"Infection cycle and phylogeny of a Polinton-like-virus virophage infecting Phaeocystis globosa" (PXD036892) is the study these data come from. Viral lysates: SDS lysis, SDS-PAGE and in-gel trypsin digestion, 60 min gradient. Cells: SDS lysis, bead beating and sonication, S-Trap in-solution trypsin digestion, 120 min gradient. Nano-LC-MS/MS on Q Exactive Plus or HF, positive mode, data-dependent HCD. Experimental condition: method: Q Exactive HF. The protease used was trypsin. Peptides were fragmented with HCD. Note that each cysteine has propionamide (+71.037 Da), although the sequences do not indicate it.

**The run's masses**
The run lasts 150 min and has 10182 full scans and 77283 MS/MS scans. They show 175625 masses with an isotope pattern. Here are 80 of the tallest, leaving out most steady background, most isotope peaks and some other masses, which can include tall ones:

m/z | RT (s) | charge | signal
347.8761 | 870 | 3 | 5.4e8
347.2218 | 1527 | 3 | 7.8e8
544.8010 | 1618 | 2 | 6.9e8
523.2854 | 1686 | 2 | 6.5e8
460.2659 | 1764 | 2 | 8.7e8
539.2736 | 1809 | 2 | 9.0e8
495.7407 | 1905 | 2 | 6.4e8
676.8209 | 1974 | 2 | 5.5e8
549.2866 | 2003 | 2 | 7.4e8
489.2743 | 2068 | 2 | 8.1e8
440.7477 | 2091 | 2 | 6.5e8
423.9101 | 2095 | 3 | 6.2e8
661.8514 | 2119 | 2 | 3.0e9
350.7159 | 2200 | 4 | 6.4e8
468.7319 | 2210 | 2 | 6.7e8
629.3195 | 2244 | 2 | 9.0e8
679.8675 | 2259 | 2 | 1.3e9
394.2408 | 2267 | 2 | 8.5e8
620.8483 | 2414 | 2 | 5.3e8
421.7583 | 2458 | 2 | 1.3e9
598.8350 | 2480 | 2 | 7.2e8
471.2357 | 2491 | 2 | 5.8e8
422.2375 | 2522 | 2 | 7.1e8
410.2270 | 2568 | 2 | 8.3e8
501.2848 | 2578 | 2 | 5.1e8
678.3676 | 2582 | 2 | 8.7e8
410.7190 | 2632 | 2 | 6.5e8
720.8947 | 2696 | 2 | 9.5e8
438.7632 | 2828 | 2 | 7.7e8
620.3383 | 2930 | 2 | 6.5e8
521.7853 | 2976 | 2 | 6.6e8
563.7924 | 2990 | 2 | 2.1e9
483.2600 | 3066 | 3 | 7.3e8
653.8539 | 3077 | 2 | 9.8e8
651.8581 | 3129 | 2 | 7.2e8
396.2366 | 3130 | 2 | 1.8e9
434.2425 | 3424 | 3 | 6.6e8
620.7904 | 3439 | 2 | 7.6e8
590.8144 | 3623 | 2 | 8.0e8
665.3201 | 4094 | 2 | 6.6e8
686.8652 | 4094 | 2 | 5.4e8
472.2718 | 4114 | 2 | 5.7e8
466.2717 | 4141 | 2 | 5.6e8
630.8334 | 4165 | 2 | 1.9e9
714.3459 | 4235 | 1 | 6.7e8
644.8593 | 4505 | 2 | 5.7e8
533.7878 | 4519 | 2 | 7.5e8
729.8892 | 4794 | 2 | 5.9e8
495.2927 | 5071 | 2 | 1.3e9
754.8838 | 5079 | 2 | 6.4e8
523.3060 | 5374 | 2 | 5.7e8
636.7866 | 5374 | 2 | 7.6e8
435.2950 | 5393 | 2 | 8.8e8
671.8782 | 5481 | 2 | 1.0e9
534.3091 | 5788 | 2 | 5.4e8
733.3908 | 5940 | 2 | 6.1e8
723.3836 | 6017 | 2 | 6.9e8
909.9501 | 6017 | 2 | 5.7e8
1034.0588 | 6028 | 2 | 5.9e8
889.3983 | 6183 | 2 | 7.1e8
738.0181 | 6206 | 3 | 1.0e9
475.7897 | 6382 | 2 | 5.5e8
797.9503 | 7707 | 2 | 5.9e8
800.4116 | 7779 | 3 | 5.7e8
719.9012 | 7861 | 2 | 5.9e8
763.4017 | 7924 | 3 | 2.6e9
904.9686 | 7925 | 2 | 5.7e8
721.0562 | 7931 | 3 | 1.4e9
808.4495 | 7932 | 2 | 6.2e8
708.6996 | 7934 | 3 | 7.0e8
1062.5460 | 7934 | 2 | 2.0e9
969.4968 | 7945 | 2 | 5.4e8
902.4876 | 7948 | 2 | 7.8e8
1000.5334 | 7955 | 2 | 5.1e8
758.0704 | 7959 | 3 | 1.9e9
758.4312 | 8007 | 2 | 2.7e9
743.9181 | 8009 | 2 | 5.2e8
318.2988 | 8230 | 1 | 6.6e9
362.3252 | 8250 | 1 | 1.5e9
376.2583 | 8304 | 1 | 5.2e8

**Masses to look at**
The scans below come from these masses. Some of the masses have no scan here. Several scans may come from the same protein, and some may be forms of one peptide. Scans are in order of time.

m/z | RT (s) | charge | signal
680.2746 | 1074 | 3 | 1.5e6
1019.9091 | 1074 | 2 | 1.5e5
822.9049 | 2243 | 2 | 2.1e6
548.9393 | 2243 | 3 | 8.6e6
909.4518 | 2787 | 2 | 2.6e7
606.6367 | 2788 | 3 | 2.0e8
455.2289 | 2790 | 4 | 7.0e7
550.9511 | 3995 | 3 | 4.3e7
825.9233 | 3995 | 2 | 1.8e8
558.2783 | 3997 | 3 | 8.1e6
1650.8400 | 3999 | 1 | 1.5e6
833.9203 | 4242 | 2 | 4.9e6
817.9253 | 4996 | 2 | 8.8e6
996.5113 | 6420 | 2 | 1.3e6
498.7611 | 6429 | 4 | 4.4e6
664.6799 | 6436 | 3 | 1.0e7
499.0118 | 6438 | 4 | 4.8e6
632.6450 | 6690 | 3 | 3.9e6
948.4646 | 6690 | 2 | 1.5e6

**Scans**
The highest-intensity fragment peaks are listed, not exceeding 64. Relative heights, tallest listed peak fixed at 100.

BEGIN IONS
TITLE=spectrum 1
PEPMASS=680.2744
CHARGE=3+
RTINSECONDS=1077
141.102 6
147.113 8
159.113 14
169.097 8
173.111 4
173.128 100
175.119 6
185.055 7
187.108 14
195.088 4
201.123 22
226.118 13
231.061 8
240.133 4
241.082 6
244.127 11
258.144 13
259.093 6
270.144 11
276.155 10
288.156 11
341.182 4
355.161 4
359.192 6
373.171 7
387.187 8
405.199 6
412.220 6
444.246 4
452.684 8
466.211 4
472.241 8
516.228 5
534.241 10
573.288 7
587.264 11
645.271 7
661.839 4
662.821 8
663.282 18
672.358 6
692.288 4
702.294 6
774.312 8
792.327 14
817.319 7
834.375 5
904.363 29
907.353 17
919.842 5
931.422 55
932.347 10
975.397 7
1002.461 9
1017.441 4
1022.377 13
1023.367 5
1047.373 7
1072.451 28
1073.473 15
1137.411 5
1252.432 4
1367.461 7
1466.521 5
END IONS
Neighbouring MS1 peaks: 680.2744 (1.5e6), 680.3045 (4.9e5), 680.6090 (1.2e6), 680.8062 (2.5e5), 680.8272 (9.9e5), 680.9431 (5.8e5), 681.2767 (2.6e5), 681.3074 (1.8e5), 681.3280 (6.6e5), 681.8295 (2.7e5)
Match: TVDKEVDDDDDEEEEEK
Estimated confidence: high, 99%
Alternatives: none
From: Histidine kinase/HSP90-like ATPase domain-containing protein (PANT1444_LOCUS2762, A0A6T7NR60, Phaeocystis antarctica)
Explained peaks: 147.113 y1; 276.155 y2; 405.199 y3; 534.241 y4; 663.282 y5; 792.327 y6; 907.353 y7; 1022.377 y8; 1137.411 y9; 1252.432 y10; 1367.461 y11; 1466.521 y12; 919.842 y15++; 201.123 b2; 444.246 b4; 573.288 b5; 672.358 b6; 1017.441 b9; 258.144 y2-H2O; 387.187 y3-H2O; 516.228 y4-H2O; 645.271 y5-H2O; 774.312 y6-H2O; 173.128 a2; 288.156 a3; 231.061 int DD; 241.082 int EE-H2O; 259.093 int EE; 355.161 int DKE-H2O; 373.171 int DKE; 472.241 int VDKE

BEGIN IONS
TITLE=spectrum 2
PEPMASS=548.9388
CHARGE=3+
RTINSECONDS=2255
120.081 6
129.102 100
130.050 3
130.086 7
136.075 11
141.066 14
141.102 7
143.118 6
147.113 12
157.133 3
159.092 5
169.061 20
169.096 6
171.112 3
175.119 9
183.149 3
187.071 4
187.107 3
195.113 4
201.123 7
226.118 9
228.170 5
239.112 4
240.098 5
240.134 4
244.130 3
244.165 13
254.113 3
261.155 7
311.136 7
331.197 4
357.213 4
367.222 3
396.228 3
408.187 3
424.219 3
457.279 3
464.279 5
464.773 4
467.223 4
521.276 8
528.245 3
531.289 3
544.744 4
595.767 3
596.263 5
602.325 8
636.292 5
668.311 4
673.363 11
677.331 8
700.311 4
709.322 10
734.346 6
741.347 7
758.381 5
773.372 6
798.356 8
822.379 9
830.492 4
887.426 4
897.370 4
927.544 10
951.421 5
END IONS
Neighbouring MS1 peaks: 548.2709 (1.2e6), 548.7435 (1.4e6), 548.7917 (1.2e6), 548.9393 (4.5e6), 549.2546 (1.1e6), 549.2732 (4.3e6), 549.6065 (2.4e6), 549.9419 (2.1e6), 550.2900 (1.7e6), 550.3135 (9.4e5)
Match: VKEVTHEWDLM(+15.99)NK
Estimated confidence: high, 99%
Alternatives: none
From: Histidine kinase/HSP90-like ATPase domain-containing protein (PANT1444_LOCUS2762, A0A6T7NR60, Phaeocystis antarctica)
Explained peaks: 147.113 y1; 261.155 y2; 408.187 y3; 521.276 y4; 822.379 y6; 951.421 y7; 544.744 y8++; 709.322 y11++; 773.372 y12++; 228.170 b2; 357.213 b3; 129.102 y1-H2O; 130.086 y1-NH3; 244.130 y2-NH3; 457.279 y4-CH4SO; 758.381 y6-CH4SO; 887.426 y7-CH4SO; 700.311 y11-H2O++; 467.223 int EVTH; 159.092 imm W

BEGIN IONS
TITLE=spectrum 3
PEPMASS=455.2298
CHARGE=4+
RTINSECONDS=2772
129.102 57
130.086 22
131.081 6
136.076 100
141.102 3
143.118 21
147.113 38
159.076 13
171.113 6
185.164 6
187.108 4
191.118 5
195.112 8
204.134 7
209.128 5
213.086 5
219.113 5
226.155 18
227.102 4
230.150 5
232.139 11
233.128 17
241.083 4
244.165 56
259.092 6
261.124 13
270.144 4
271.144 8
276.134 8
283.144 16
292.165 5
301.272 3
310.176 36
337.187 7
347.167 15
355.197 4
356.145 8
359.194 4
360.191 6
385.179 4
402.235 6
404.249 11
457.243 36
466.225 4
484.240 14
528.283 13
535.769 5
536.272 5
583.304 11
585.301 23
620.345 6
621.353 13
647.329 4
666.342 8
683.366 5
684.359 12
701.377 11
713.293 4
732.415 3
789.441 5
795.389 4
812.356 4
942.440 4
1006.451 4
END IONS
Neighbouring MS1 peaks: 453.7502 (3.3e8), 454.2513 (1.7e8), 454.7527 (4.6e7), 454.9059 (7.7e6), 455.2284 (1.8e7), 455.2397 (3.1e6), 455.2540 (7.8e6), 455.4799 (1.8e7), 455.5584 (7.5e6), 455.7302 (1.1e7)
Match: KPEEVTKEEYGAFYK
Estimated confidence: high, 99%
Alternatives: none
From: Histidine kinase/HSP90-like ATPase domain-containing protein (PANT1444_LOCUS2762, A0A6T7NR60, Phaeocystis antarctica)
Explained peaks: 147.113 y1; 310.176 y2; 457.243 y3; 528.283 y4; 585.301 y5; 1006.451 y8; 226.155 b2; 355.197 b3; 484.240 b4; 583.304 b5; 684.359 b6; 535.769 b9++; 129.102 y1-H2O; 130.086 y1-NH3; 292.165 y2-H2O; 209.128 b2-NH3; 337.187 b3-H2O; 466.225 b4-H2O; 666.342 b6-H2O; 191.118 int AF-CO; 219.113 int AF; 227.102 int PE; 230.150 int TK; 241.083 int EE-H2O; 259.092 int EE; 276.134 int GAF; 356.145 int PEE; 359.194 int TKE; 136.076 imm Y; 536.272 b9++ iso1

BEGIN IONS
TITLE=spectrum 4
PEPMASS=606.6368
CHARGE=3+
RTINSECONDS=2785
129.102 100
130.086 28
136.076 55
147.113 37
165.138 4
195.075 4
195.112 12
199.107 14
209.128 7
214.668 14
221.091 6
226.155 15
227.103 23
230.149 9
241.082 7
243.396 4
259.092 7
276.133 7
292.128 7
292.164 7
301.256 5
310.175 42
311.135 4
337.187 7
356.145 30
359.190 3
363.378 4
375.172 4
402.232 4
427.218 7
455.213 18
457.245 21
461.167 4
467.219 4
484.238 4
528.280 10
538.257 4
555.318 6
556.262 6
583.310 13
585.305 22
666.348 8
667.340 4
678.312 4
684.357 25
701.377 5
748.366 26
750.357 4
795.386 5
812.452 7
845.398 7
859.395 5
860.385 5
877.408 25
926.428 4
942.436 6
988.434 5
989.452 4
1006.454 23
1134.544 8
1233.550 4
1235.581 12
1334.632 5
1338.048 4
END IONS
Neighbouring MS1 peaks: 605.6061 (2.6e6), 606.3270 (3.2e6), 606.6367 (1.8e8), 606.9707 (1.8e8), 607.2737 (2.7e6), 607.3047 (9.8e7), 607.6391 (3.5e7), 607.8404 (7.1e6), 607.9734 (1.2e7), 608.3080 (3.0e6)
Same neutral mass as scan 3, at another charge and at about the same time. Shared peaks include scan 3's b5, b6, y1, y2, y3, y4, y5 and y8.
Match: KPEEVTKEEYGAFYK
Estimated confidence: high, 99%
Alternatives: none
From: Histidine kinase/HSP90-like ATPase domain-containing protein (PANT1444_LOCUS2762, A0A6T7NR60, Phaeocystis antarctica)
Explained peaks: 147.113 y1; 310.175 y2; 457.245 y3; 528.280 y4; 585.305 y5; 748.366 y6; 877.408 y7; 1006.454 y8; 1134.544 y9; 1235.581 y10; 845.398 y14++; 226.155 b2; 484.238 b4; 583.310 b5; 684.357 b6; 812.452 b7; 129.102 y1-H2O; 130.086 y1-NH3; 292.164 y2-H2O; 859.395 y7-H2O; 860.385 y7-NH3; 988.434 y8-H2O; 209.128 b2-NH3; 337.187 b3-H2O; 467.219 b4-NH3; 666.348 b6-H2O; 667.340 b6-NH3; 199.107 int PE-CO; 221.091 int YG; 227.103 int PE; 230.149 int TK; 241.082 int EE-H2O; 259.092 int EE; 276.133 int GAF; 292.128 int YGA; 356.145 int PEE; 359.190 int TKE; 455.213 int PEEV; 556.262 int PEEVT; 136.076 imm Y

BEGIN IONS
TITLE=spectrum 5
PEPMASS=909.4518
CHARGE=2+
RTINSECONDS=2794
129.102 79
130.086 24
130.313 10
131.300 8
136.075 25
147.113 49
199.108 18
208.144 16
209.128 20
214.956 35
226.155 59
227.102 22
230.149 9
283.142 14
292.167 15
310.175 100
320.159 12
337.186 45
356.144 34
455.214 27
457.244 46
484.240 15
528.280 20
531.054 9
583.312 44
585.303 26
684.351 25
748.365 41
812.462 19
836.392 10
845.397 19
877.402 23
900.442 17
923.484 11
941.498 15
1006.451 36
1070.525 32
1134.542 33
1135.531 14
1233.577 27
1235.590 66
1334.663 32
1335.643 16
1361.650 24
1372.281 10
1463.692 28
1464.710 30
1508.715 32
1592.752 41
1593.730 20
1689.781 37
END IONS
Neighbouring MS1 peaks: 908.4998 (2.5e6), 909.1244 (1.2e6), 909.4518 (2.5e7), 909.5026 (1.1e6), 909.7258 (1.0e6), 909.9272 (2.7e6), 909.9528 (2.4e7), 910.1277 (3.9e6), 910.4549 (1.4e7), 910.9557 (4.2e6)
The same neutral mass as scan 4, in a different charge state and at about the same time. The peaks in common include that scan's y4, y5, y6, y7, y8, y9, y10 and y14++.
Match: KPEEVTKEEYGAFYK
Estimated confidence: high, 99%
Alternatives: none
From: Histidine kinase/HSP90-like ATPase domain-containing protein (PANT1444_LOCUS2762, A0A6T7NR60, Phaeocystis antarctica)
Explained peaks: 147.113 y1; 310.175 y2; 457.244 y3; 528.280 y4; 585.303 y5; 748.365 y6; 877.402 y7; 1006.451 y8; 1134.542 y9; 1235.590 y10; 1334.663 y11; 1463.692 y12; 1592.752 y13; 1689.781 y14; 845.397 y14++; 226.155 b2; 484.240 b4; 583.312 b5; 684.351 b6; 812.462 b7; 941.498 b8; 1070.525 b9; 1233.577 b10; 1361.650 b12; 1508.715 b13; 836.392 b14++; 129.102 y1-H2O; 130.086 y1-NH3; 292.167 y2-H2O; 208.144 b2-H2O; 209.128 b2-NH3; 337.186 b3-H2O; 923.484 b8-H2O; 900.442 prec-H2O++; 199.108 int PE-CO; 227.102 int PE; 230.149 int TK; 356.144 int PEE; 455.214 int PEEV; 136.075 imm Y

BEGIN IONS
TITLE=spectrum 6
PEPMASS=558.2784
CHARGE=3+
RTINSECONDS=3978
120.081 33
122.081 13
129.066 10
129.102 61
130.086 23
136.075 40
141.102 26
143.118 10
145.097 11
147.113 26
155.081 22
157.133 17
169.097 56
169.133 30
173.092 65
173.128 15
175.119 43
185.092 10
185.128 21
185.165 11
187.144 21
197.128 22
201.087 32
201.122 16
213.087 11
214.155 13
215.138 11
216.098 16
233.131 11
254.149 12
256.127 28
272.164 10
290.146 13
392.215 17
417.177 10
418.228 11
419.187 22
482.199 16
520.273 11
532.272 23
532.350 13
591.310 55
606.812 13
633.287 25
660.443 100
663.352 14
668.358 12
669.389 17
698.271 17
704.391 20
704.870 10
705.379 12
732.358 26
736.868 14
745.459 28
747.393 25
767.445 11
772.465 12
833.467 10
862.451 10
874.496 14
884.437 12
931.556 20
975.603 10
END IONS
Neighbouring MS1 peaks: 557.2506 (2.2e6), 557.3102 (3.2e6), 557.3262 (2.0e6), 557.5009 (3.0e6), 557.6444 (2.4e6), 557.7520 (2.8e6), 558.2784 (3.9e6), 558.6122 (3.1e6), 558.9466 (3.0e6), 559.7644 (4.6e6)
Match: no peptide assigned

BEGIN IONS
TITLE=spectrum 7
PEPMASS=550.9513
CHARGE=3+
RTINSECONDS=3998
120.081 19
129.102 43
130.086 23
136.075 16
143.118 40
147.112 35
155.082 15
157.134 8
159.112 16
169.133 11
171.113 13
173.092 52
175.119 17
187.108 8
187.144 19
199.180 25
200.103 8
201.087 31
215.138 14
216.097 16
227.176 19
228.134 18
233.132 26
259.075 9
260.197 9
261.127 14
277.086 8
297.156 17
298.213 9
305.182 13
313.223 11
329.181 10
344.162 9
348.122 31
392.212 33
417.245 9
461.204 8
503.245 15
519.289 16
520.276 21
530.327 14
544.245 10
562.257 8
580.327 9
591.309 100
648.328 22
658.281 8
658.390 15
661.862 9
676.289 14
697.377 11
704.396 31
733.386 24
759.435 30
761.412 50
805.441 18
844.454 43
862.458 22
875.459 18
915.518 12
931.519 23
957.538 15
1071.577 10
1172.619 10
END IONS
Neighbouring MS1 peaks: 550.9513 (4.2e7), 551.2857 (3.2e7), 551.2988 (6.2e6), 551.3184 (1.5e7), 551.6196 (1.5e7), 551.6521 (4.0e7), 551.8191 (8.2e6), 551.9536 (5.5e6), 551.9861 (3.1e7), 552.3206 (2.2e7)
Match: AEM(+15.99)ITNLGTIAQSGTK
Estimated confidence: high, 99%
Alternatives: none
From: Histidine kinase/HSP90-like ATPase domain-containing protein (PANT1444_LOCUS2762, A0A6T7NR60, Phaeocystis antarctica)
Explained peaks: 147.112 y1; 305.182 y3; 392.212 y4; 520.276 y5; 591.309 y6; 704.396 y7; 805.441 y8; 862.458 y9; 201.087 b2; 348.122 b3; 461.204 b4; 562.257 b5; 676.289 b6; 129.102 y1-H2O; 130.086 y1-NH3; 503.245 y5-NH3; 844.454 y9-H2O; 957.538 y10-H2O; 1071.577 y11-H2O; 1172.619 y12-H2O; 544.245 b5-H2O; 658.281 b6-H2O; 173.092 a2; 143.118 int LG-CO; 171.113 int LG; 187.144 int IT-CO; 200.103 int AQ; 215.138 int IT; 216.097 int TN; 228.134 int NL; 233.132 int M(+15.99)I-CO; 259.075 int EM(+15.99)-H2O; 261.127 int M(+15.99)I; 277.086 int EM(+15.99); 329.181 int ITN

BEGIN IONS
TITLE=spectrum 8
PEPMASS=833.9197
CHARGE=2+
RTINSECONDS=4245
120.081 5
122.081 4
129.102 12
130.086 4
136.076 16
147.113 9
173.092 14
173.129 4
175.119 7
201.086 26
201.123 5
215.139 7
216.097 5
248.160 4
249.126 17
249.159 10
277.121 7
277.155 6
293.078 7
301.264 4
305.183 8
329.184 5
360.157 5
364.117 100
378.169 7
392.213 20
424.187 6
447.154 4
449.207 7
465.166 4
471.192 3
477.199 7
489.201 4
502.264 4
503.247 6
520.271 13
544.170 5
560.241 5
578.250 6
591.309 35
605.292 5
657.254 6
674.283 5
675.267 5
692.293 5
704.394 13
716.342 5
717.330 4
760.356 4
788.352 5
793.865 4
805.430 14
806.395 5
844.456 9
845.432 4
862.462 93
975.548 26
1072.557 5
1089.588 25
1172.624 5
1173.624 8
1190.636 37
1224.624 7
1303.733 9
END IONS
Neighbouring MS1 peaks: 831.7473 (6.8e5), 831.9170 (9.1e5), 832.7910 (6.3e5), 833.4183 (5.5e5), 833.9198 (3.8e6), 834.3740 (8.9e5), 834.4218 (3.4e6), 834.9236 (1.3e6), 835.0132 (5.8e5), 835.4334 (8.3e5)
Against scan 7, this peptide measures about 15.99 Da heavier. Shared peaks include scan 7's b2, y1, y3, y4, y5, y6, y7 and y9. Shifted by that mass: that scan's b3 to 364.117, b4 to 477.199, b5 to 578.250, b6 to 692.293.
Match: AEM(+31.99)ITNLGTIAQSGTK
Estimated confidence: fairly high, 90%
Alternatives: none
From: Histidine kinase/HSP90-like ATPase domain-containing protein (PANT1444_LOCUS2762, A0A6T7NR60, Phaeocystis antarctica)
Explained peaks: 147.113 y1; 248.160 y2; 305.183 y3; 392.213 y4; 520.271 y5; 591.309 y6; 704.394 y7; 862.462 y9; 975.548 y10; 1089.588 y11; 1190.636 y12; 1303.733 y13; 201.086 b2; 364.117 b3; 477.199 b4; 578.250 b5; 692.293 b6; 129.102 y1-H2O; 130.086 y1-NH3; 502.264 y5-H2O; 503.247 y5-NH3; 844.456 y9-H2O; 845.432 y9-NH3; 1072.557 y11-NH3; 1172.624 y12-H2O; 560.241 b5-H2O; 674.283 b6-H2O; 675.267 b6-NH3; 788.352 b7-NH3; 173.092 a2; 449.207 a4; 215.139 int IT; 216.097 int TN; 249.126 int M(+31.99)I-CO; 277.121 int M(+31.99)I; 293.078 int EM(+31.99); 329.184 int ITN; 360.157 int M(+31.99)IT-H2O; 378.169 int M(+31.99)IT

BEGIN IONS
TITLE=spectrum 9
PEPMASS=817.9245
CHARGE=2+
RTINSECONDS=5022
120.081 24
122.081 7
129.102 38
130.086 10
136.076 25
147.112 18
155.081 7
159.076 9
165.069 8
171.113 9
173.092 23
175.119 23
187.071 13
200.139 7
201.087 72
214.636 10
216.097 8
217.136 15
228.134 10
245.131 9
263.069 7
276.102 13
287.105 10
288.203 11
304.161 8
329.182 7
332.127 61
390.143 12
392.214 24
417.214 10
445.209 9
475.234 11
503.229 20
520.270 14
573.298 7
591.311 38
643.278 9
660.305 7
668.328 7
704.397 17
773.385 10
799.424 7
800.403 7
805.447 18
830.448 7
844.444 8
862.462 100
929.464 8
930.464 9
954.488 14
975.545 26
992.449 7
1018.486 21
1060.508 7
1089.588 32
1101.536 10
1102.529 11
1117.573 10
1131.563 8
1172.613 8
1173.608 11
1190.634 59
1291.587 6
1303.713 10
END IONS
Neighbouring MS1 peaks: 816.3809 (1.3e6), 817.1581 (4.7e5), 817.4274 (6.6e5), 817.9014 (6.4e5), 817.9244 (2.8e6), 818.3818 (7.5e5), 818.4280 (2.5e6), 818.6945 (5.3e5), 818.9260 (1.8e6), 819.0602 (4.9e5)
Compared with scan 7, this peptide measures about 16.00 Da lighter. The peaks in common include scan 7's b2, y1, y4, y5, y6, y7, y8 and y9. Shifted by that mass: that scan's b3 to 332.127, b4 to 445.209, b6 to 660.305.
Match: AEMITNLGTIAQSGTK
Estimated confidence: high, 99%
Alternatives: none
From: Histidine kinase/HSP90-like ATPase domain-containing protein (PANT1444_LOCUS2762, A0A6T7NR60, Phaeocystis antarctica)
Explained peaks: 147.112 y1; 392.214 y4; 520.270 y5; 591.311 y6; 704.397 y7; 805.447 y8; 862.462 y9; 975.545 y10; 1089.588 y11; 1190.634 y12; 1303.713 y13; 201.087 b2; 332.127 b3; 445.209 b4; 660.305 b6; 773.385 b7; 129.102 y1-H2O; 130.086 y1-NH3; 573.298 y6-H2O; 844.444 y9-H2O; 1173.608 y12-NH3; 643.278 b6-NH3; 173.092 a2; 417.214 a4; 159.076 int GT; 171.113 int LG; 200.139 int NL-CO; 216.097 int TN; 217.136 int MI-CO; 228.134 int NL; 245.131 int MI; 329.182 int ITN

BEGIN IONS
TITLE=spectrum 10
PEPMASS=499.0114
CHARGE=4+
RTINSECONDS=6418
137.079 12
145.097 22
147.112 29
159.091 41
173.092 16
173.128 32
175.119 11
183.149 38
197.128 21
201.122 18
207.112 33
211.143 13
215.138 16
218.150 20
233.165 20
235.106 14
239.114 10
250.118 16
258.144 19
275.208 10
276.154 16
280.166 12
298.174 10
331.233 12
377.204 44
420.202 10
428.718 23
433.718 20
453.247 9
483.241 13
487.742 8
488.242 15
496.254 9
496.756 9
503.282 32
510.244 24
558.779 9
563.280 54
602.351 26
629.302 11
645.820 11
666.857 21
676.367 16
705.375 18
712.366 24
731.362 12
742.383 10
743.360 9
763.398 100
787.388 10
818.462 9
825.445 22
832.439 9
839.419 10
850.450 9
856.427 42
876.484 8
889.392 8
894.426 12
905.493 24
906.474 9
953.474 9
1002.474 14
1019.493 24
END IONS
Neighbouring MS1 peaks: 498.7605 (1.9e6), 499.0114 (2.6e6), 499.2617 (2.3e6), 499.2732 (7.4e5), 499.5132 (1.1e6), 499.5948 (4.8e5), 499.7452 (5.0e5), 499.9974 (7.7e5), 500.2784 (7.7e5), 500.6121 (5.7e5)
Match: KHSEFINYPISLWTEK selected as M+1
Estimated confidence: high, 99%
Alternatives: none
From: Histidine kinase/HSP90-like ATPase domain-containing protein (PANT1444_LOCUS2762, A0A6T7NR60, Phaeocystis antarctica)
Explained peaks: 147.112 y1; 276.154 y2; 377.204 y3; 563.280 y4; 676.367 y5; 763.398 y6; 876.484 y7; 629.302 b5; 742.383 b6; 856.427 b7; 428.718 b7++; 1019.493 b8; 510.244 b8++; 558.779 b9++; 258.144 y2-H2O; 420.202 b7-NH3++; 1002.474 b8-NH3; 173.128 int IS-CO; 183.149 int PI-CO; 201.122 int IS; 211.143 int PI; 280.166 int PIS-H2O; 298.174 int PIS; 159.091 imm W

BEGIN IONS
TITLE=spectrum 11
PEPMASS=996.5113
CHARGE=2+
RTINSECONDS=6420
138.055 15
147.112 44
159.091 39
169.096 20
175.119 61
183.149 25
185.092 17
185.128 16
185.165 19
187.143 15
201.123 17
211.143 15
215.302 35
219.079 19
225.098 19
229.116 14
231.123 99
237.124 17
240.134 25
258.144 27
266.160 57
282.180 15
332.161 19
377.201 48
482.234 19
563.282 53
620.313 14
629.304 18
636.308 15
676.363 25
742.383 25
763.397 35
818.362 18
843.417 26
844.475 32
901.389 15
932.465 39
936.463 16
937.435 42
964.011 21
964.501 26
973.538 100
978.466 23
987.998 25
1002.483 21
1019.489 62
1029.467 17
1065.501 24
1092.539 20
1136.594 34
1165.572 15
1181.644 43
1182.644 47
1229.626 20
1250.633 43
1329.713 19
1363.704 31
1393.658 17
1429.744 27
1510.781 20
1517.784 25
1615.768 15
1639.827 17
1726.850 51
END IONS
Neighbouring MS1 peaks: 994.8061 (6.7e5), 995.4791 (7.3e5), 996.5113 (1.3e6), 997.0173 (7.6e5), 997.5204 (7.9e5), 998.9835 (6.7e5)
Match: KHSEFINYPISLWTEK
Estimated confidence: high, 99%
Alternatives: none
From: Histidine kinase/HSP90-like ATPase domain-containing protein (PANT1444_LOCUS2762, A0A6T7NR60, Phaeocystis antarctica)
Explained peaks: 147.112 y1; 377.201 y3; 563.282 y4; 676.363 y5; 763.397 y6; 973.538 y8; 1136.594 y9; 1250.633 y10; 1363.704 y11; 1510.781 y12; 1639.827 y13; 1726.850 y14; 932.465 y15++; 266.160 b2; 482.234 b4; 629.304 b5; 742.383 b6; 1019.489 b8; 1229.626 b10; 1429.744 b12; 258.144 y2-H2O; 987.998 prec-NH3++; 183.149 int PI-CO; 201.123 int IS; 211.143 int PI; 225.098 int HS; 159.091 imm W

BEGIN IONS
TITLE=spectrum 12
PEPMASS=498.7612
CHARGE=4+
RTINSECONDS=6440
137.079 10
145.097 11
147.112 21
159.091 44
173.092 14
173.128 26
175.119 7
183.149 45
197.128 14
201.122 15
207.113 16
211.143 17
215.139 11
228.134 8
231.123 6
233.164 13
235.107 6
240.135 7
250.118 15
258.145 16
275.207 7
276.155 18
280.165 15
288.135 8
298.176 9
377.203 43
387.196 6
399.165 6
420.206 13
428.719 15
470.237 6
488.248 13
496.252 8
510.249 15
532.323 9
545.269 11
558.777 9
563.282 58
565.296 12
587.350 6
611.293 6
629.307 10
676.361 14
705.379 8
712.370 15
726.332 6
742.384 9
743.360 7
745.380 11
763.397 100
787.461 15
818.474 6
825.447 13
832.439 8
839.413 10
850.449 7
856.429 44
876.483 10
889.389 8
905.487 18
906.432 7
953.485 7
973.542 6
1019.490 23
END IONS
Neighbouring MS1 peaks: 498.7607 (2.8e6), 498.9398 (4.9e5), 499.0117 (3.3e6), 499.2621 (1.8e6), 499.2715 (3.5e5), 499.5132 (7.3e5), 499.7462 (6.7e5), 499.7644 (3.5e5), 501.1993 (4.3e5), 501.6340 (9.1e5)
The same neutral mass as scan 11, in a different charge state and at about the same time. Shared peaks include scan 11's b6, b8, y1, y3, y4, y5, y6 and y8.
Match: KHSEFINYPISLWTEK
Estimated confidence: high, 99%
Alternatives: none
From: Histidine kinase/HSP90-like ATPase domain-containing protein (PANT1444_LOCUS2762, A0A6T7NR60, Phaeocystis antarctica)
Explained peaks: 147.112 y1; 276.155 y2; 377.203 y3; 563.282 y4; 676.361 y5; 763.397 y6; 876.483 y7; 973.542 y8; 629.307 b5; 742.384 b6; 856.429 b7; 428.719 b7++; 1019.490 b8; 510.249 b8++; 558.777 b9++; 258.145 y2-H2O; 545.269 y4-H2O; 745.380 y6-H2O; 611.293 b5-H2O; 420.206 b7-NH3++; 173.128 int IS-CO; 183.149 int PI-CO; 201.122 int IS; 211.143 int PI; 228.134 int IN; 280.165 int PIS-H2O; 288.135 int WT; 298.176 int PIS; 488.248 int INYP; 159.091 imm W

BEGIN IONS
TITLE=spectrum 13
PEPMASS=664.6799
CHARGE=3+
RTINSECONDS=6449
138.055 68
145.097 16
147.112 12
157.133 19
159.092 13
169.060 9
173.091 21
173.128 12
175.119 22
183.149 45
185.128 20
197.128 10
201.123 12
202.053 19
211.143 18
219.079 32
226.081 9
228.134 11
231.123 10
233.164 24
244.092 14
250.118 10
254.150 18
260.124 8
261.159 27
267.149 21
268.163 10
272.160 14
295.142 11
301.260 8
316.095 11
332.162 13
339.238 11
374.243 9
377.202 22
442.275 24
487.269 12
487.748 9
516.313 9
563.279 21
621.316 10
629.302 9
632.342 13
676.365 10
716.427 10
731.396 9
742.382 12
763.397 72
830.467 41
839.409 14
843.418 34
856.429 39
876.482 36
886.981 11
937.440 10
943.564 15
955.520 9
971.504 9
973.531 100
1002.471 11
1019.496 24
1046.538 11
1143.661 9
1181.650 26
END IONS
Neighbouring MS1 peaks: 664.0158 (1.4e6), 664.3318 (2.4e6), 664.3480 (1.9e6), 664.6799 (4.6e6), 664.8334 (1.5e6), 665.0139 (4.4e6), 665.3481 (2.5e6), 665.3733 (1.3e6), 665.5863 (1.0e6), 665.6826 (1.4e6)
The same neutral mass as scan 12, in a different charge state and at about the same time. Shared peaks include that scan's b8, y1, y3, y4, y5, y6, y7 and y8.
Match: KHSEFINYPISLWTEK
Estimated confidence: high, 99%
Alternatives: none
From: Histidine kinase/HSP90-like ATPase domain-containing protein (PANT1444_LOCUS2762, A0A6T7NR60, Phaeocystis antarctica)
Explained peaks: 147.112 y1; 377.202 y3; 563.279 y4; 676.365 y5; 763.397 y6; 876.482 y7; 973.531 y8; 487.269 y8++; 629.302 b5; 742.382 b6; 856.429 b7; 1019.496 b8; 955.520 y8-H2O; 839.409 b7-NH3; 1002.471 b8-NH3; 159.092 imm W

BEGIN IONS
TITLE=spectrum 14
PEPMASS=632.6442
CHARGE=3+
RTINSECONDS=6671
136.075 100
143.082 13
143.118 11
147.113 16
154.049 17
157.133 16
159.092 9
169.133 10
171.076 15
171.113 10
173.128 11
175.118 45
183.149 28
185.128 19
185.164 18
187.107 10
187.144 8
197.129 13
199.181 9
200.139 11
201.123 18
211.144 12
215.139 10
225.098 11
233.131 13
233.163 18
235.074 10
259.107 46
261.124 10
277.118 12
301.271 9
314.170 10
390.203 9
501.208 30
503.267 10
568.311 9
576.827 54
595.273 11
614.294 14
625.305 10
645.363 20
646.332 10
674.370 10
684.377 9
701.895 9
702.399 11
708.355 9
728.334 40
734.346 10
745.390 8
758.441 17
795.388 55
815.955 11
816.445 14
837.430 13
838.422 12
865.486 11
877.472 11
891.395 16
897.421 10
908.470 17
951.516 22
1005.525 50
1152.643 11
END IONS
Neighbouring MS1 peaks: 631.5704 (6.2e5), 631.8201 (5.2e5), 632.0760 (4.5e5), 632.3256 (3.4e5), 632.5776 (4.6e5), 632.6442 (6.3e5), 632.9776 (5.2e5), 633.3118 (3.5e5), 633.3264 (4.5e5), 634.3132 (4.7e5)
Match: HSEFINYPISLW(+31.99)TEK
Estimated confidence: fairly high, 85%
Alternatives: none
From: Histidine kinase/HSP90-like ATPase domain-containing protein (PANT1444_LOCUS2762, A0A6T7NR60, Phaeocystis antarctica)
Explained peaks: 147.113 y1; 595.273 y4; 708.355 y5; 795.388 y6; 908.470 y7; 1005.525 y8; 503.267 y8++; 225.098 b2; 501.208 b4; 614.294 b5; 728.334 b6; 891.395 b7; 390.203 int EFI; 136.075 imm Y; 159.092 imm W

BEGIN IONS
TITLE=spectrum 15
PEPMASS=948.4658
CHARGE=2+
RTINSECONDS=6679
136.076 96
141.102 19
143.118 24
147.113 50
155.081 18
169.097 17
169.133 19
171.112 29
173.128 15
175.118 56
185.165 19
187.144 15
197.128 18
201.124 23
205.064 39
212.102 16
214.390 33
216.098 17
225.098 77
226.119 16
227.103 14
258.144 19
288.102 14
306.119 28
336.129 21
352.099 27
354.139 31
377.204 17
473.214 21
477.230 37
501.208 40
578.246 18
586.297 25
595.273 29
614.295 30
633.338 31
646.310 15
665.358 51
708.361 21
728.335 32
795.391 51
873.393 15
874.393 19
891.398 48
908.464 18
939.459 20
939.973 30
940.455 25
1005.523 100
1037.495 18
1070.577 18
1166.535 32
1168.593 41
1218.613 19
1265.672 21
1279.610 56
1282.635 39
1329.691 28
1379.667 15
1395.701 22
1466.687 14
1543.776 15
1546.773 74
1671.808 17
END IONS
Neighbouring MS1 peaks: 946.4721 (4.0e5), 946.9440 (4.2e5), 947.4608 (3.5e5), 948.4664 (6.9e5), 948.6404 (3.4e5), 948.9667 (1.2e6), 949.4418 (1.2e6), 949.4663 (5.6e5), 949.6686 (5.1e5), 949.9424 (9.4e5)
The same neutral mass as scan 14, at another charge and at about the same time. Recurring here: scan 14's b6, b7, y1, y4, y5, y6, y7 and y8.
Match: HSEFINYPISLW(+31.99)TEK
Estimated confidence: fairly high, 90%
Alternatives: none
From: Histidine kinase/HSP90-like ATPase domain-containing protein (PANT1444_LOCUS2762, A0A6T7NR60, Phaeocystis antarctica)
Explained peaks: 147.113 y1; 377.204 y3; 595.273 y4; 708.361 y5; 795.391 y6; 908.464 y7; 1005.523 y8; 1168.593 y9; 1282.635 y10; 1395.701 y11; 1671.808 y13; 225.098 b2; 354.139 b3; 501.208 b4; 614.295 b5; 728.335 b6; 891.398 b7; 258.144 y2-H2O; 578.246 y4-NH3; 336.129 b3-H2O; 873.393 b7-H2O; 473.214 a4; 586.297 a5; 939.459 prec-H2O++; 173.128 int IS-CO; 201.124 int IS; 477.230 int SEFI; 136.076 imm Y

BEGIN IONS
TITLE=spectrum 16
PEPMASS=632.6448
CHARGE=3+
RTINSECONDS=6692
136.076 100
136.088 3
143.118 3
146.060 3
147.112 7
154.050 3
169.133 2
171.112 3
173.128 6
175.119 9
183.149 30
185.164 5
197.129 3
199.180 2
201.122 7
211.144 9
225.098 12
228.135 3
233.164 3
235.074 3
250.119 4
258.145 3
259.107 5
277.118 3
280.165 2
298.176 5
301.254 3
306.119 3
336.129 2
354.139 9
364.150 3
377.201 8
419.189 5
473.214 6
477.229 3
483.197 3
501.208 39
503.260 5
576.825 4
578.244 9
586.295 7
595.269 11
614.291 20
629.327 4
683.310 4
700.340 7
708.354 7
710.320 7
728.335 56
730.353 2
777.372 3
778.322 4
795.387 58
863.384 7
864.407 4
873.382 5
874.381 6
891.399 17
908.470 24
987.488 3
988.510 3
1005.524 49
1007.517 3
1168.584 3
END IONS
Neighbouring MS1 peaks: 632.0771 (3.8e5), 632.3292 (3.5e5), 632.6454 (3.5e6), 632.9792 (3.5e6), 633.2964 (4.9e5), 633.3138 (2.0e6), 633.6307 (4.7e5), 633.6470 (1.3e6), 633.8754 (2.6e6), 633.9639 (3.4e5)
The same precursor as scan 14 and at about the same time. Shared peaks include scan 14's b7, y1, y4, y5, y6, y7, y8 and y8++.
Match: HSEFINYPISLW(+31.99)TEK
Estimated confidence: fairly high, 90%
Alternatives: none
From: Histidine kinase/HSP90-like ATPase domain-containing protein (PANT1444_LOCUS2762, A0A6T7NR60, Phaeocystis antarctica)
Explained peaks: 147.112 y1; 377.201 y3; 595.269 y4; 708.354 y5; 795.387 y6; 908.470 y7; 1005.524 y8; 503.260 y8++; 1168.584 y9; 225.098 b2; 354.139 b3; 501.208 b4; 614.291 b5; 728.335 b6; 891.399 b7; 258.145 y2-H2O; 578.244 y4-NH3; 777.372 y6-H2O; 336.129 b3-H2O; 483.197 b4-H2O; 710.320 b6-H2O; 873.382 b7-H2O; 473.214 a4; 586.295 a5; 700.340 a6; 173.128 int IS-CO; 183.149 int PI-CO; 201.122 int IS; 211.144 int PI; 228.135 int IN; 259.107 int EF-H2O; 277.118 int EF; 280.165 int PIS-H2O; 298.176 int PIS; 364.150 int SEF; 419.189 int SLW(+31.99); 629.327 int PISLW(+31.99); 136.076 imm Y

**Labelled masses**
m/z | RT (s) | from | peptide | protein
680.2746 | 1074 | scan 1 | TVDKEVDDDDDEEEEEK | Histidine kinase/HSP90-like ATPase domain-containing protein (A0A6T7NR60)
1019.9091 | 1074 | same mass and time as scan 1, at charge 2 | TVDKEVDDDDDEEEEEK | Histidine kinase/HSP90-like ATPase domain-containing protein (A0A6T7NR60)
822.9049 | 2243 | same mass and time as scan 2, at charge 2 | VKEVTHEWDLM(+15.99)NK | Histidine kinase/HSP90-like ATPase domain-containing protein (A0A6T7NR60)
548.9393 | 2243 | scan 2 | VKEVTHEWDLM(+15.99)NK | Histidine kinase/HSP90-like ATPase domain-containing protein (A0A6T7NR60)
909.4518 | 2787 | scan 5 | KPEEVTKEEYGAFYK | Histidine kinase/HSP90-like ATPase domain-containing protein (A0A6T7NR60)
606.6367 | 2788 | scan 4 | KPEEVTKEEYGAFYK | Histidine kinase/HSP90-like ATPase domain-containing protein (A0A6T7NR60)
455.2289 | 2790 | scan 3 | KPEEVTKEEYGAFYK | Histidine kinase/HSP90-like ATPase domain-containing protein (A0A6T7NR60)
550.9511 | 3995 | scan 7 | AEM(+15.99)ITNLGTIAQSGTK | Histidine kinase/HSP90-like ATPase domain-containing protein (A0A6T7NR60)
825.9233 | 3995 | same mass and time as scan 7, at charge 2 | AEM(+15.99)ITNLGTIAQSGTK | Histidine kinase/HSP90-like ATPase domain-containing protein (A0A6T7NR60)
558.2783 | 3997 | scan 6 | unlabelled | -
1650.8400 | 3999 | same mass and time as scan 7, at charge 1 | AEM(+15.99)ITNLGTIAQSGTK | Histidine kinase/HSP90-like ATPase domain-containing protein (A0A6T7NR60)
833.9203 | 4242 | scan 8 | AEM(+31.99)ITNLGTIAQSGTK | Histidine kinase/HSP90-like ATPase domain-containing protein (A0A6T7NR60)
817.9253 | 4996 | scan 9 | AEMITNLGTIAQSGTK | Histidine kinase/HSP90-like ATPase domain-containing protein (A0A6T7NR60)
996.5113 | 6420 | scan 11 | KHSEFINYPISLWTEK | Histidine kinase/HSP90-like ATPase domain-containing protein (A0A6T7NR60)
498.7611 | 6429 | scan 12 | KHSEFINYPISLWTEK | Histidine kinase/HSP90-like ATPase domain-containing protein (A0A6T7NR60)
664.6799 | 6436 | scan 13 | KHSEFINYPISLWTEK | Histidine kinase/HSP90-like ATPase domain-containing protein (A0A6T7NR60)
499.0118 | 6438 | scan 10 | KHSEFINYPISLWTEK selected as M+1 | Histidine kinase/HSP90-like ATPase domain-containing protein (A0A6T7NR60)
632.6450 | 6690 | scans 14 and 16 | HSEFINYPISLW(+31.99)TEK | Histidine kinase/HSP90-like ATPase domain-containing protein (A0A6T7NR60)
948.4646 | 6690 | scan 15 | HSEFINYPISLW(+31.99)TEK | Histidine kinase/HSP90-like ATPase domain-containing protein (A0A6T7NR60)

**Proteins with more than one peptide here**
- Scans 1, 2, 3, 4, 5, 7, 8, 9, 10, 11, 12, 13, 14, 15 and 16: 6 peptides of Histidine kinase/HSP90-like ATPase domain-containing protein (PANT1444_LOCUS2762, A0A6T7NR60, Phaeocystis antarctica). These scans cover residues 89-104, 198-230, 259-271 and 279-293 of its 707 residues.